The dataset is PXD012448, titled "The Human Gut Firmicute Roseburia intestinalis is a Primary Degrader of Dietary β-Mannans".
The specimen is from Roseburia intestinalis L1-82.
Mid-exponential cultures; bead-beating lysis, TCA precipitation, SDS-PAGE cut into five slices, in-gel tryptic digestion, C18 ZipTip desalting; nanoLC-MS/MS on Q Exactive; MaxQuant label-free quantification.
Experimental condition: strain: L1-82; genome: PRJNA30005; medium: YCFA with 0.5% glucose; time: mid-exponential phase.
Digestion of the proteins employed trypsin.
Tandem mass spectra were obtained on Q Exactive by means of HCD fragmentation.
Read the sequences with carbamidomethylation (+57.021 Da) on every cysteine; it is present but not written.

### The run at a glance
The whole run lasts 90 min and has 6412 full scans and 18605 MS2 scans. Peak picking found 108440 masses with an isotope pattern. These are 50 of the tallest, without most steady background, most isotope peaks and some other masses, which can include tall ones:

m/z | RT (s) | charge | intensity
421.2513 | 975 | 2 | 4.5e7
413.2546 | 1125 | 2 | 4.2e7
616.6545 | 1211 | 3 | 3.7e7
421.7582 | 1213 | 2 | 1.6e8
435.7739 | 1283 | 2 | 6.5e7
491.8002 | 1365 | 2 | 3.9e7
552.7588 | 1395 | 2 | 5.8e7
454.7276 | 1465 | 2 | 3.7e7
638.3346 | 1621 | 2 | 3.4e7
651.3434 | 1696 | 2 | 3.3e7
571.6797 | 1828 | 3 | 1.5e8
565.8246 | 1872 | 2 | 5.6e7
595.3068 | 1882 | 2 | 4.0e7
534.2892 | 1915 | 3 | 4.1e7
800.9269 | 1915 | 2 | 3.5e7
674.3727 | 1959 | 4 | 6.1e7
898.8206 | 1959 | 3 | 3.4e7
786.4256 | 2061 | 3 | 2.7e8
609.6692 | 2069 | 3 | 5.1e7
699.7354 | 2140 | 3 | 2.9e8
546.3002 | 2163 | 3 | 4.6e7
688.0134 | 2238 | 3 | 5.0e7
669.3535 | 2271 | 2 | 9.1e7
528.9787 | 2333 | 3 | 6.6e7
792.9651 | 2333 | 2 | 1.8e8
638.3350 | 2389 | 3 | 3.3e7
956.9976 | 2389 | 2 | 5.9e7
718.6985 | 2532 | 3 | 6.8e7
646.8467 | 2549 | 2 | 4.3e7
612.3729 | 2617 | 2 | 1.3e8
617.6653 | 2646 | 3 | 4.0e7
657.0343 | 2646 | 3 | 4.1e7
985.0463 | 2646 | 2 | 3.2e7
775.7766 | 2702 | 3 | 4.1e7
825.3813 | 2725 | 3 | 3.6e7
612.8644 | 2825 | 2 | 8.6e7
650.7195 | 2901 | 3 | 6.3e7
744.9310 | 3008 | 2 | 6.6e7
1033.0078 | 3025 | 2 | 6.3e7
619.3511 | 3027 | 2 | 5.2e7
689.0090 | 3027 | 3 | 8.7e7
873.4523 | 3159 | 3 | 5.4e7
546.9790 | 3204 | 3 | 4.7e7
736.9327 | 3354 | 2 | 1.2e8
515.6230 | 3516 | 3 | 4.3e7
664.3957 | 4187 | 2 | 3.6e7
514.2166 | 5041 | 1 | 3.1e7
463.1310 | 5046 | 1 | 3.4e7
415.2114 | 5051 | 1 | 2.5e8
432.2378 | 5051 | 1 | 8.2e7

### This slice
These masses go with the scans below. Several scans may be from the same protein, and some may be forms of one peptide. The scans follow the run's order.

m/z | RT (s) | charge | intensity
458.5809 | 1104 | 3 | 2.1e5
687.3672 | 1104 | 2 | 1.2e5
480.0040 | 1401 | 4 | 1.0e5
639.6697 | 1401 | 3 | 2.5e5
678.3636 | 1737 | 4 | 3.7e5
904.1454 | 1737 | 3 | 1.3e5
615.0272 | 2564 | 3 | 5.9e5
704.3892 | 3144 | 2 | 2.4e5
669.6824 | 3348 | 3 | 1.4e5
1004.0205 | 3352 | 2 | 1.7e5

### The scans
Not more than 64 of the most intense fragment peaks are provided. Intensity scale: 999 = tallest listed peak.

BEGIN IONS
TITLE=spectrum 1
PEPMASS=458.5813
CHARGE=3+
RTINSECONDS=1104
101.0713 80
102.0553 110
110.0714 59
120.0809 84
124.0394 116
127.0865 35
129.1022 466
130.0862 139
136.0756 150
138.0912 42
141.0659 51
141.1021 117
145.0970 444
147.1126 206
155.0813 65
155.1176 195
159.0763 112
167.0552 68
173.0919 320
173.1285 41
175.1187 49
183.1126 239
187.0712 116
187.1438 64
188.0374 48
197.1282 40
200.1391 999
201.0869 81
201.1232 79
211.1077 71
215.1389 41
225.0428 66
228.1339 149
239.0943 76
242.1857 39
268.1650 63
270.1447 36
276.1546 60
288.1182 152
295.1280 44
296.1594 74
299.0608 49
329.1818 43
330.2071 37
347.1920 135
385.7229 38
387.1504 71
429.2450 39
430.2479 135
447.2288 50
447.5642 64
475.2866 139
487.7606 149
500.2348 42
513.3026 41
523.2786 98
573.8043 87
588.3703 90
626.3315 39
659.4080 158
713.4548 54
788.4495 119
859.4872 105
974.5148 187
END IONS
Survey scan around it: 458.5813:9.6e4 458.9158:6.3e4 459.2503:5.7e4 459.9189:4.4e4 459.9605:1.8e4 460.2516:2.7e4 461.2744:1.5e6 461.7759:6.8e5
Assignment: NLTADAEALKAEK (confidence 0.99)
Explained peaks: 147.1126 y1, 276.1546 y2, 347.1920 y3, 475.2866 y4, 588.3703 y5, 659.4080 y6, 330.2071 y6^2, 788.4495 y7, 859.4872 y8, 430.2479 y8^2, 974.5148 y9, 487.7606 y9^2, 523.2786 y10^2, 573.8043 y11^2, 228.1339 b2, 329.1818 b3, 129.1022 y1-18, 130.0862 y1-17, 385.7229 y7-18^2, 211.1077 b2-17, 200.1391 a2, 145.0970 int. TA-28, 155.0813 int. TA-18, 159.0763 int. AD-28, 173.0919 int. TA, 187.0712 int. AD, 187.1438 int. LT-28, 197.1282 int. LT-18, 201.0869 int. AE, 215.1389 int. LT, 242.1857 int. LK, 288.1182 int. TAD, 387.1504 int. ADAE, 102.0553 immonium E

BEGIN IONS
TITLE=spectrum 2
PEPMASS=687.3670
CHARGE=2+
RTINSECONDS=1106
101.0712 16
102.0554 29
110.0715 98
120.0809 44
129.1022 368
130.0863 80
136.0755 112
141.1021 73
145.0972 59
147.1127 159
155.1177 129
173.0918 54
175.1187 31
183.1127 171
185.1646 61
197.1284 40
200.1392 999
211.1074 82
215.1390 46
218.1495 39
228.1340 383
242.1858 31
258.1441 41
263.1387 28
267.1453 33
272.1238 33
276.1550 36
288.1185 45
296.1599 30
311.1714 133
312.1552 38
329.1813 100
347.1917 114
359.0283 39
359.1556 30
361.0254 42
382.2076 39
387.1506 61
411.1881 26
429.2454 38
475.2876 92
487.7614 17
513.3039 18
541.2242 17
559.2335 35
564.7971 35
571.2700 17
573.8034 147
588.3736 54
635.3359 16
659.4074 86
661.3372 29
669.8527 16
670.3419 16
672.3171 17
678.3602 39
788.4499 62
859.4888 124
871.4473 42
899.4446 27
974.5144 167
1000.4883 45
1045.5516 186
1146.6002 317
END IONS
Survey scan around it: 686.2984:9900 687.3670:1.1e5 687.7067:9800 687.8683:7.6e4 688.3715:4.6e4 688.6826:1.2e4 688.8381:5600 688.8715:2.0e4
The same neutral mass as scan 1, at another charge and at about the same time. Shared peaks include scan 1's y4, y5, y6, y7, y8, y9, y9^2 and y11^2.
Assignment: NLTADAEALKAEK (confidence 0.99)
Explained peaks: 147.1127 y1, 276.1550 y2, 347.1917 y3, 475.2876 y4, 588.3736 y5, 659.4074 y6, 788.4499 y7, 859.4888 y8, 974.5144 y9, 487.7614 y9^2, 1045.5516 y10, 1146.6002 y11, 573.8034 y11^2, 228.1340 b2, 329.1813 b3, 899.4446 b9, 129.1022 y1-18, 130.0863 y1-17, 258.1441 y2-18, 564.7971 y11-18^2, 211.1074 b2-17, 311.1714 b3-18, 312.1552 b3-17, 382.2076 b4-18, 200.1392 a2, 871.4473 a9, 678.3602 precursor-18^2, 145.0972 int. TA-28, 173.0918 int. TA, 197.1284 int. LT-18, 215.1390 int. LT, 242.1858 int. LK, 272.1238 int. AEA, 288.1185 int. TAD, 359.1556 int. TADA, 387.1506 int. ADAE, 102.0554 immonium E

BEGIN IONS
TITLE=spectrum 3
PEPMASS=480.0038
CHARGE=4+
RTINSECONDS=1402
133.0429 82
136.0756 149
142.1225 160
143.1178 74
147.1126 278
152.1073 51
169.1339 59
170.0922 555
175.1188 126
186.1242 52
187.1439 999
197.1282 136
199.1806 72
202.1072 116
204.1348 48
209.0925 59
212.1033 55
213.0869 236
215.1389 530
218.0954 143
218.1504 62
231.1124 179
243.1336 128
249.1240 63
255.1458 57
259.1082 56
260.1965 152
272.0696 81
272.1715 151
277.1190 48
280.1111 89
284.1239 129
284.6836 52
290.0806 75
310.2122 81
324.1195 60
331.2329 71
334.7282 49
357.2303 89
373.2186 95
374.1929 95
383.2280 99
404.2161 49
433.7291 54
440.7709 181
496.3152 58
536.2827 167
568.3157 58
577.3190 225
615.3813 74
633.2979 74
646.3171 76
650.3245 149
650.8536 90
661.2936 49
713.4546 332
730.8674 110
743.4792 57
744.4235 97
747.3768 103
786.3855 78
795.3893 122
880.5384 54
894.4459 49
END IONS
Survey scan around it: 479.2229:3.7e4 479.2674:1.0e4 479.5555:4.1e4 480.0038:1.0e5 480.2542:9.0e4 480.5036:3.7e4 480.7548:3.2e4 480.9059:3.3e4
Assignment: ITLECFGTDHKNQIIK (confidence 0.99)
Explained peaks: 147.1126 y1, 260.1965 y2, 187.1439 y3^2, 615.3813 y5, 743.4792 y6, 880.5384 y7, 440.7709 y7^2, 577.3190 y10^2, 650.8536 y11^2, 730.8674 y12^2, 795.3893 y13^2, 215.1389 b2, 568.3157 y10-18^2, 786.3855 y13-18^2, 197.1282 b2-18, 310.2122 b3-18, 133.0429 immonium C(cam)

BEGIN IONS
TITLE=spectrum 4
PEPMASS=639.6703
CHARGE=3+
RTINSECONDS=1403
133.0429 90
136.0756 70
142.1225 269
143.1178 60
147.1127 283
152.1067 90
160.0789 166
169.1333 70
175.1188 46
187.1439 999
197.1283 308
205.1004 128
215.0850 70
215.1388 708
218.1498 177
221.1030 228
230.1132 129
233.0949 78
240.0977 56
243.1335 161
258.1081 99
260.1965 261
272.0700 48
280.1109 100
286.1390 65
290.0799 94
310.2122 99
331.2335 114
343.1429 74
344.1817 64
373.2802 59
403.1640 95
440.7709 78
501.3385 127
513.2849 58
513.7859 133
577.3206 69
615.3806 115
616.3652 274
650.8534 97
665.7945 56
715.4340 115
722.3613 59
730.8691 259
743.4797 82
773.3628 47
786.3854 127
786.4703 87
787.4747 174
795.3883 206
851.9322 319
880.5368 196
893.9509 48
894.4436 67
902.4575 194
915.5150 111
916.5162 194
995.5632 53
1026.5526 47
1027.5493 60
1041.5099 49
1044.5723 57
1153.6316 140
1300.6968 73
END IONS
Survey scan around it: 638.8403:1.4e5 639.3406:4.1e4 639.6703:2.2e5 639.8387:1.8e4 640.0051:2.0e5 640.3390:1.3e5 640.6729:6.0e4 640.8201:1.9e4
Same neutral mass as scan 3, at another charge and at about the same time. The peaks in common include that scan's y5, y6, y7, y7^2, y10^2, y11^2, y12^2 and y13^2.
Assignment: ITLECFGTDHKNQIIK (confidence 0.99)
Explained peaks: 147.1127 y1, 260.1965 y2, 373.2802 y3, 187.1439 y3^2, 501.3385 y4, 615.3806 y5, 743.4797 y6, 880.5368 y7, 440.7709 y7^2, 995.5632 y8, 1153.6316 y10, 577.3206 y10^2, 1300.6968 y11, 650.8534 y11^2, 730.8691 y12^2, 795.3883 y13^2, 851.9322 y14^2, 902.4575 y15^2, 215.1388 b2, 722.3613 y12-17^2, 786.3854 y13-18^2, 893.9509 y15-17^2, 197.1283 b2-18, 310.2122 b3-18, 243.1335 int. LE, 272.0700 int. EC-18, 290.0799 int. EC, 344.1817 int. TLE, 403.1640 int. LEC, 133.0429 immonium C(cam)
Likely co-fragmented peptide: MTQEAVDGILAK, 2+, precursor 638.33. Ions: 218.1498 y2, 233.0949 b2, 331.2335 y3, 616.3652 y6, 715.4340 y7, 786.4703 y8, 915.5150 y9

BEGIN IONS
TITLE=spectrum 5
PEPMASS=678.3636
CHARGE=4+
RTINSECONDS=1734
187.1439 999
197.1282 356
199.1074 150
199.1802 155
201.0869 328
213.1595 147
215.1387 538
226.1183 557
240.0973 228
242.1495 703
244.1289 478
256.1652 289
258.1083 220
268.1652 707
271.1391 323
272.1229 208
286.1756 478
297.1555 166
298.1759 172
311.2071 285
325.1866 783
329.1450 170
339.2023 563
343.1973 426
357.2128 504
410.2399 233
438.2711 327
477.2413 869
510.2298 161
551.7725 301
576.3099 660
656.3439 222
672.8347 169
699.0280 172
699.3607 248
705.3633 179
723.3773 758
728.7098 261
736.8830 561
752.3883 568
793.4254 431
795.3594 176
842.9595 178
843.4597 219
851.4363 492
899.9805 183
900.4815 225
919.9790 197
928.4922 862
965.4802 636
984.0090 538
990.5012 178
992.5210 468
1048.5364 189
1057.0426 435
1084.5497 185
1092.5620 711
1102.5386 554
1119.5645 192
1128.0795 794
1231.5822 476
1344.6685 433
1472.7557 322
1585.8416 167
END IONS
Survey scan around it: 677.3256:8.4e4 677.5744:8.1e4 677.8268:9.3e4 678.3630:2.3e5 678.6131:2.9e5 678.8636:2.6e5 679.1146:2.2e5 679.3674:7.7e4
Assignment: VAATIAAEQGNVIKLEHNQFVSTNR (confidence 0.99)
Explained peaks: 477.2413 y4, 576.3099 y5, 723.3773 y6, 851.4363 y7, 965.4802 y8, 1102.5386 y9, 551.7725 y9^2, 1231.5822 y10, 1344.6685 y11, 672.8347 y11^2, 1472.7557 y12, 736.8830 y12^2, 1585.8416 y13, 793.4254 y13^2, 842.9595 y14^2, 899.9805 y15^2, 928.4922 y16^2, 992.5210 y17^2, 1057.0426 y18^2, 1092.5620 y19^2, 728.7098 y19^3, 1128.0795 y20^2, 752.3883 y20^3, 242.1495 b3, 343.1973 b4, 705.3633 y6-18, 919.9790 y16-17^2, 984.0090 y17-17^2, 1048.5364 y18-17^2, 1119.5645 y20-17^2, 325.1866 b4-18, 438.2711 b5-18, 187.1439 int. TI-28, 197.1282 int. TI-18, 201.0869 int. AE, 213.1595 int. VI, 215.1387 int. TI, 226.1183 int. AAT-18, 240.0973 int. EQ-18, 244.1289 int. AAT, 256.1652 int. IAA, 258.1083 int. EQ, 268.1652 int. ATI-18, 271.1391 int. GNV, 272.1229 int. AAE, 286.1756 int. ATI, 329.1450 int. AEQ, 357.2128 int. AATI, 843.4597 y14^2+i, 900.4815 y15^2+i

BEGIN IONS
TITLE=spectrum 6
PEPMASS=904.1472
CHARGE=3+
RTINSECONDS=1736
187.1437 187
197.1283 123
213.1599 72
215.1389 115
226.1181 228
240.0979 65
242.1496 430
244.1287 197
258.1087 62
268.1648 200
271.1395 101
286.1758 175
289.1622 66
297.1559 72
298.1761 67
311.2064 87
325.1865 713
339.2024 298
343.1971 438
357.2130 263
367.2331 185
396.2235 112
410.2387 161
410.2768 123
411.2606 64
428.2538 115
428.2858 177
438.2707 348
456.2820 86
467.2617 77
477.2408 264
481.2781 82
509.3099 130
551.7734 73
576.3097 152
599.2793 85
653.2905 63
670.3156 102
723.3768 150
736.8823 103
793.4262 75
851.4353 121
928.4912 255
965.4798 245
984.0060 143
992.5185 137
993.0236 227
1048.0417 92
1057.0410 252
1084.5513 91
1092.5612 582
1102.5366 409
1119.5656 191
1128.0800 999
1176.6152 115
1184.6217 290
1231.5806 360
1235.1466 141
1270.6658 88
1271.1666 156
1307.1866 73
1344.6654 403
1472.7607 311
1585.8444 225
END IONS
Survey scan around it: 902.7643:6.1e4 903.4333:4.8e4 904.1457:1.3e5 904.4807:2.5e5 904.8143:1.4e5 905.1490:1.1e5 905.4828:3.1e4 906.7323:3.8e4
Same neutral mass as scan 5, at another charge and at about the same time. Recurring here: that scan's y12^2, y13, y13^2, y16^2, y17^2, y18^2, y19^2 and y20^2.
Assignment: VAATIAAEQGNVIKLEHNQFVSTNR (confidence 0.99)
Explained peaks: 289.1622 y2, 477.2408 y4, 576.3097 y5, 723.3768 y6, 851.4353 y7, 965.4798 y8, 1102.5366 y9, 551.7734 y9^2, 1231.5806 y10, 1344.6654 y11, 1472.7607 y12, 736.8823 y12^2, 1585.8444 y13, 793.4262 y13^2, 928.4912 y16^2, 992.5185 y17^2, 1057.0410 y18^2, 1092.5612 y19^2, 1128.0800 y20^2, 1184.6217 y21^2, 1235.1466 y22^2, 1270.6658 y23^2, 242.1496 b3, 343.1971 b4, 456.2820 b5, 984.0060 y17-17^2, 1048.0417 y18-18^2, 1119.5656 y20-17^2, 325.1865 b4-18, 438.2707 b5-18, 509.3099 b6-18, 428.2858 a5, 187.1437 int. TI-28, 197.1283 int. TI-18, 213.1599 int. VI, 215.1389 int. TI, 226.1181 int. AAT-18, 240.0979 int. EQ-18, 244.1287 int. AAT, 258.1087 int. EQ, 268.1648 int. ATI-18, 271.1395 int. GNV, 286.1758 int. ATI, 357.2130 int. AATI, 993.0236 y17^2+i, 1271.1666 y23^2+i

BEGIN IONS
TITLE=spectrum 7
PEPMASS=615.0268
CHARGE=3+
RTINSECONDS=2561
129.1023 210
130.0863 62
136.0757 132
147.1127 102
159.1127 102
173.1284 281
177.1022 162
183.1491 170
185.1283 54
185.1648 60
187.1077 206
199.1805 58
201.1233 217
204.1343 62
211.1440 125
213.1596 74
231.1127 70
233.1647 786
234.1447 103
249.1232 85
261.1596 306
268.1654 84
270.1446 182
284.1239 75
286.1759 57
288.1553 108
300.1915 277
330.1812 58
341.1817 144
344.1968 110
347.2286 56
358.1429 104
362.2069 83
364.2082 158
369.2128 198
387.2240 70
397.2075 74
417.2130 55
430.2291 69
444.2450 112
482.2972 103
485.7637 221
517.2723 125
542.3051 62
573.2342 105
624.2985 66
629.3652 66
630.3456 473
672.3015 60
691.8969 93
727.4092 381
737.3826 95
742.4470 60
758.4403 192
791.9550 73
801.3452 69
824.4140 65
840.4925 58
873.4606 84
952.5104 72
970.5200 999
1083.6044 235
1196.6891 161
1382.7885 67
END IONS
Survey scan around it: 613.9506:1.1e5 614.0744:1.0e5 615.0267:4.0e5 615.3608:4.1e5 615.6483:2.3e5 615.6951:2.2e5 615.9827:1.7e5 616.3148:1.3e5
Assignment: IFTVSVLLPDKPGELSK (confidence 0.99)
Explained peaks: 147.1127 y1, 234.1447 y2, 347.2286 y3, 630.3456 y6, 758.4403 y7, 873.4606 y8, 970.5200 y9, 485.7637 y9^2, 1083.6044 y10, 542.3051 y10^2, 1196.6891 y11, 1382.7885 y13, 691.8969 y13^2, 791.9550 y15^2, 261.1596 b2, 362.2069 b3, 129.1023 y1-18, 130.0863 y1-17, 952.5104 y9-18, 344.1968 b3-18, 629.3652 b6-18, 742.4470 b7-18, 233.1647 a2, 159.1127 int. VS-28, 173.1284 int. TV-28, 183.1491 int. LP-28, 185.1648 int. VL-28, 187.1077 int. VS, 201.1233 int. TV, 211.1440 int. LP, 213.1596 int. VL, 231.1127 int. FT-18, 249.1232 int. FT, 268.1654 int. VSV-18, 270.1446 int. TVS-18, 284.1239 int. PGE, 286.1759 int. VSV, 288.1553 int. TVS, 300.1915 int. SVL, 341.1817 int. PDK, 387.2240 int. TVSV, 397.2075 int. PGEL, 624.2985 int. PDKPGE

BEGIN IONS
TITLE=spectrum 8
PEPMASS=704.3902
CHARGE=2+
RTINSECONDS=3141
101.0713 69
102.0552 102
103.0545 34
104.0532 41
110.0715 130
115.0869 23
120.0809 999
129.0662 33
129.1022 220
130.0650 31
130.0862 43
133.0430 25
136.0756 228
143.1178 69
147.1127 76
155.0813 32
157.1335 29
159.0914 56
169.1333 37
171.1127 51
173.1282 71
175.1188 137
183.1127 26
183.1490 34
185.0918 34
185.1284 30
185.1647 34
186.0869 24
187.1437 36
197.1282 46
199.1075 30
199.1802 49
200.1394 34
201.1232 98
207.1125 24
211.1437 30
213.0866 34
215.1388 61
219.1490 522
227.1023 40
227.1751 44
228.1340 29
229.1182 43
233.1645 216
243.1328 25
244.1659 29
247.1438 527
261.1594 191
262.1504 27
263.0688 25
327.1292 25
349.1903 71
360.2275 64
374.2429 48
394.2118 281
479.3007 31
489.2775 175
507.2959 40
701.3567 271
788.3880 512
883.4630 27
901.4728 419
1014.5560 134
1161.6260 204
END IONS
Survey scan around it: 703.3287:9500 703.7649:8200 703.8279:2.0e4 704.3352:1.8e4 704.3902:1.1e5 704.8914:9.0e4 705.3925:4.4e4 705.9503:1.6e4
Assignment: FVFLLSPDNLSR (confidence 0.99)
Explained peaks: 175.1188 y1, 262.1504 y2, 489.2775 y4, 701.3567 y6, 788.3880 y7, 901.4728 y8, 1014.5560 y9, 1161.6260 y10, 247.1438 b2, 394.2118 b3, 507.2959 b4, 883.4630 y8-18, 219.1490 a2, 479.3007 a4, 173.1282 int. LS-28, 183.1127 int. LS-18, 185.0918 int. SP, 199.1802 int. LL-28, 200.1394 int. NL-28, 201.1232 int. LS, 213.0866 int. PD, 227.1751 int. LL, 228.1340 int. NL, 233.1645 int. FL-28, 261.1594 int. FL, 327.1292 int. PDN, 360.2275 int. VFL, 374.2429 int. FLL, 120.0809 immonium F

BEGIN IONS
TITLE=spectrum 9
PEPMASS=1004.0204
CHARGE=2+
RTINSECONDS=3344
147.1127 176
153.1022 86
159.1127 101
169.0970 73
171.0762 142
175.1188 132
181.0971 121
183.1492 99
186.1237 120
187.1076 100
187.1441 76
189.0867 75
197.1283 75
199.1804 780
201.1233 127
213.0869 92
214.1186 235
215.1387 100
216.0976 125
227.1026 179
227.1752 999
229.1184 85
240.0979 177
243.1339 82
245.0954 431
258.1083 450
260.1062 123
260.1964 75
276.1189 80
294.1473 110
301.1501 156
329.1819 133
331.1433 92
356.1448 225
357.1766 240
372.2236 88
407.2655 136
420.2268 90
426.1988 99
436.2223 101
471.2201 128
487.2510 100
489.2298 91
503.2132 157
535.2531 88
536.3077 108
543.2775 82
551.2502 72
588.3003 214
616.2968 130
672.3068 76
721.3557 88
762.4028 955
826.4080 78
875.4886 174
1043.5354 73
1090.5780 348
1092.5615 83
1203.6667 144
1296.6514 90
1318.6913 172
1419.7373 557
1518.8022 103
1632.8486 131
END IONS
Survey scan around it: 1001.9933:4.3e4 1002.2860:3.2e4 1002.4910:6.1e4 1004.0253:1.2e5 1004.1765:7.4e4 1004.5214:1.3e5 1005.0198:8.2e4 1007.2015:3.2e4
Assignment: TSSVNVTDISQLPEEFLK (confidence 0.99)
Explained peaks: 147.1127 y1, 260.1964 y2, 407.2655 y3, 536.3077 y4, 762.4028 y6, 875.4886 y7, 1090.5780 y9, 1203.6667 y10, 1318.6913 y11, 1419.7373 y12, 1518.8022 y13, 1632.8486 y14, 189.0867 b2, 276.1189 b3, 489.2298 b5, 588.3003 b6, 171.0762 b2-18, 258.1083 b3-18, 357.1766 b4-18, 471.2201 b5-18, 159.1127 int. SV-28, 169.0970 int. SV-18, 186.1237 int. VN-28, 187.1076 int. SV, 201.1233 int. VT, 214.1186 int. VN, 216.0976 int. SQ, 227.1026 int. PE, 229.1184 int. DI, 301.1501 int. SVN, 329.1819 int. ISQ, 356.1448 int. PEE, 503.2132 int. PEEF, 616.2968 int. PEEFL

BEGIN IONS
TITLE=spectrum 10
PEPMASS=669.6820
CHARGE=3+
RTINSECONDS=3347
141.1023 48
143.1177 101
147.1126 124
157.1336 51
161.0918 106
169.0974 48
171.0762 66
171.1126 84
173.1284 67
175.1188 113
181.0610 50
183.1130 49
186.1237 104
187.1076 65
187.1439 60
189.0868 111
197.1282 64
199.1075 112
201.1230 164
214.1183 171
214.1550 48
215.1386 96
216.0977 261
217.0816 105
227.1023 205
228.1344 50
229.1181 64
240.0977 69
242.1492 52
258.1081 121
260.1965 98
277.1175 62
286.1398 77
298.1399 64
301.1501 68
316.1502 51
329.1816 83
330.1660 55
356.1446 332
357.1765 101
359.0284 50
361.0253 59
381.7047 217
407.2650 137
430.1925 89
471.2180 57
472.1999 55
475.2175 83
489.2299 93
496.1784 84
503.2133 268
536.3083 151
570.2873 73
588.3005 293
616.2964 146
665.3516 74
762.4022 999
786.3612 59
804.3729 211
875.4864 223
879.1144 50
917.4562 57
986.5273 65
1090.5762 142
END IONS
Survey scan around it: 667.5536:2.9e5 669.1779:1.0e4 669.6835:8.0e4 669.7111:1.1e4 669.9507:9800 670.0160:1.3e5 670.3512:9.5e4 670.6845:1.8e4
Same neutral mass as scan 9, at another charge and at about the same time. Shared peaks include that scan's b6, y1, y2, y3, y4, y6, y7 and y9.
Assignment: TSSVNVTDISQLPEEFLK (confidence 0.99)
Explained peaks: 147.1126 y1, 260.1965 y2, 407.2650 y3, 536.3083 y4, 665.3516 y5, 762.4022 y6, 381.7047 y6^2, 875.4864 y7, 1090.5762 y9, 189.0868 b2, 489.2299 b5, 588.3005 b6, 804.3729 b8, 917.4562 b9, 986.5273 y8-17, 171.0762 b2-18, 258.1081 b3-18, 357.1765 b4-18, 471.2180 b5-18, 472.1999 b5-17, 570.2873 b6-18, 786.3612 b8-18, 161.0918 a2, 169.0974 int. SV-18, 173.1284 int. VT-28, 183.1130 int. VT-18, 186.1237 int. VN-28, 187.1076 int. SV, 199.1075 int. PE-28, 201.1230 int. VT, 214.1183 int. VN, 214.1550 int. QL-28, 216.0977 int. SQ, 217.0816 int. TD, 227.1023 int. PE, 229.1181 int. DI, 242.1492 int. QL, 277.1175 int. EF, 298.1399 int. VTD-18, 301.1501 int. SVN, 316.1502 int. VTD, 329.1816 int. ISQ, 330.1660 int. TDI, 356.1446 int. PEE, 430.1925 int. NVTD, 503.2133 int. PEEF, 616.2964 int. PEEFL

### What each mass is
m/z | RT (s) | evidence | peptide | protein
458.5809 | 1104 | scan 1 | NLTADAEALKAEK | Mu-Gam protein, DNA end protection (C7GC36)
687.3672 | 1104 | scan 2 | NLTADAEALKAEK | Mu-Gam protein, DNA end protection (C7GC36)
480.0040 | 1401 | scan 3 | ITLECFGTDHKNQIIK | ilvA
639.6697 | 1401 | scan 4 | ITLECFGTDHKNQIIK | ilvA
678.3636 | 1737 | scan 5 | VAATIAAEQGNVIKLEHNQFVSTNR | ilvA
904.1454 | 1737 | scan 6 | VAATIAAEQGNVIKLEHNQFVSTNR | ilvA
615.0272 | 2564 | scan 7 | IFTVSVLLPDKPGELSK | ilvA
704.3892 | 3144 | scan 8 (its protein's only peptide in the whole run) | FVFLLSPDNLSR | Uncharacterized protein (C7GDT0) (rests on one peptide)
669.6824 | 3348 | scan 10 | TSSVNVTDISQLPEEFLK | Mu-Gam protein, DNA end protection (C7GC36)
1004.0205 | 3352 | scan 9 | TSSVNVTDISQLPEEFLK | Mu-Gam protein, DNA end protection (C7GC36)

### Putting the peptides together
- Scans 1, 2, 9 and 10: 2 peptides of Mu-Gam protein, DNA end protection (RIL182_02279, C7GC36). These scans cover residues 47-59 and 101-118 of its 153 residues.
- Scans 3, 4, 5, 6 and 7: 3 peptides of threonine ammonia-lyase (ilvA, C7GEW0). These scans cover residues 325-366 and 374-389 of its 405 residues.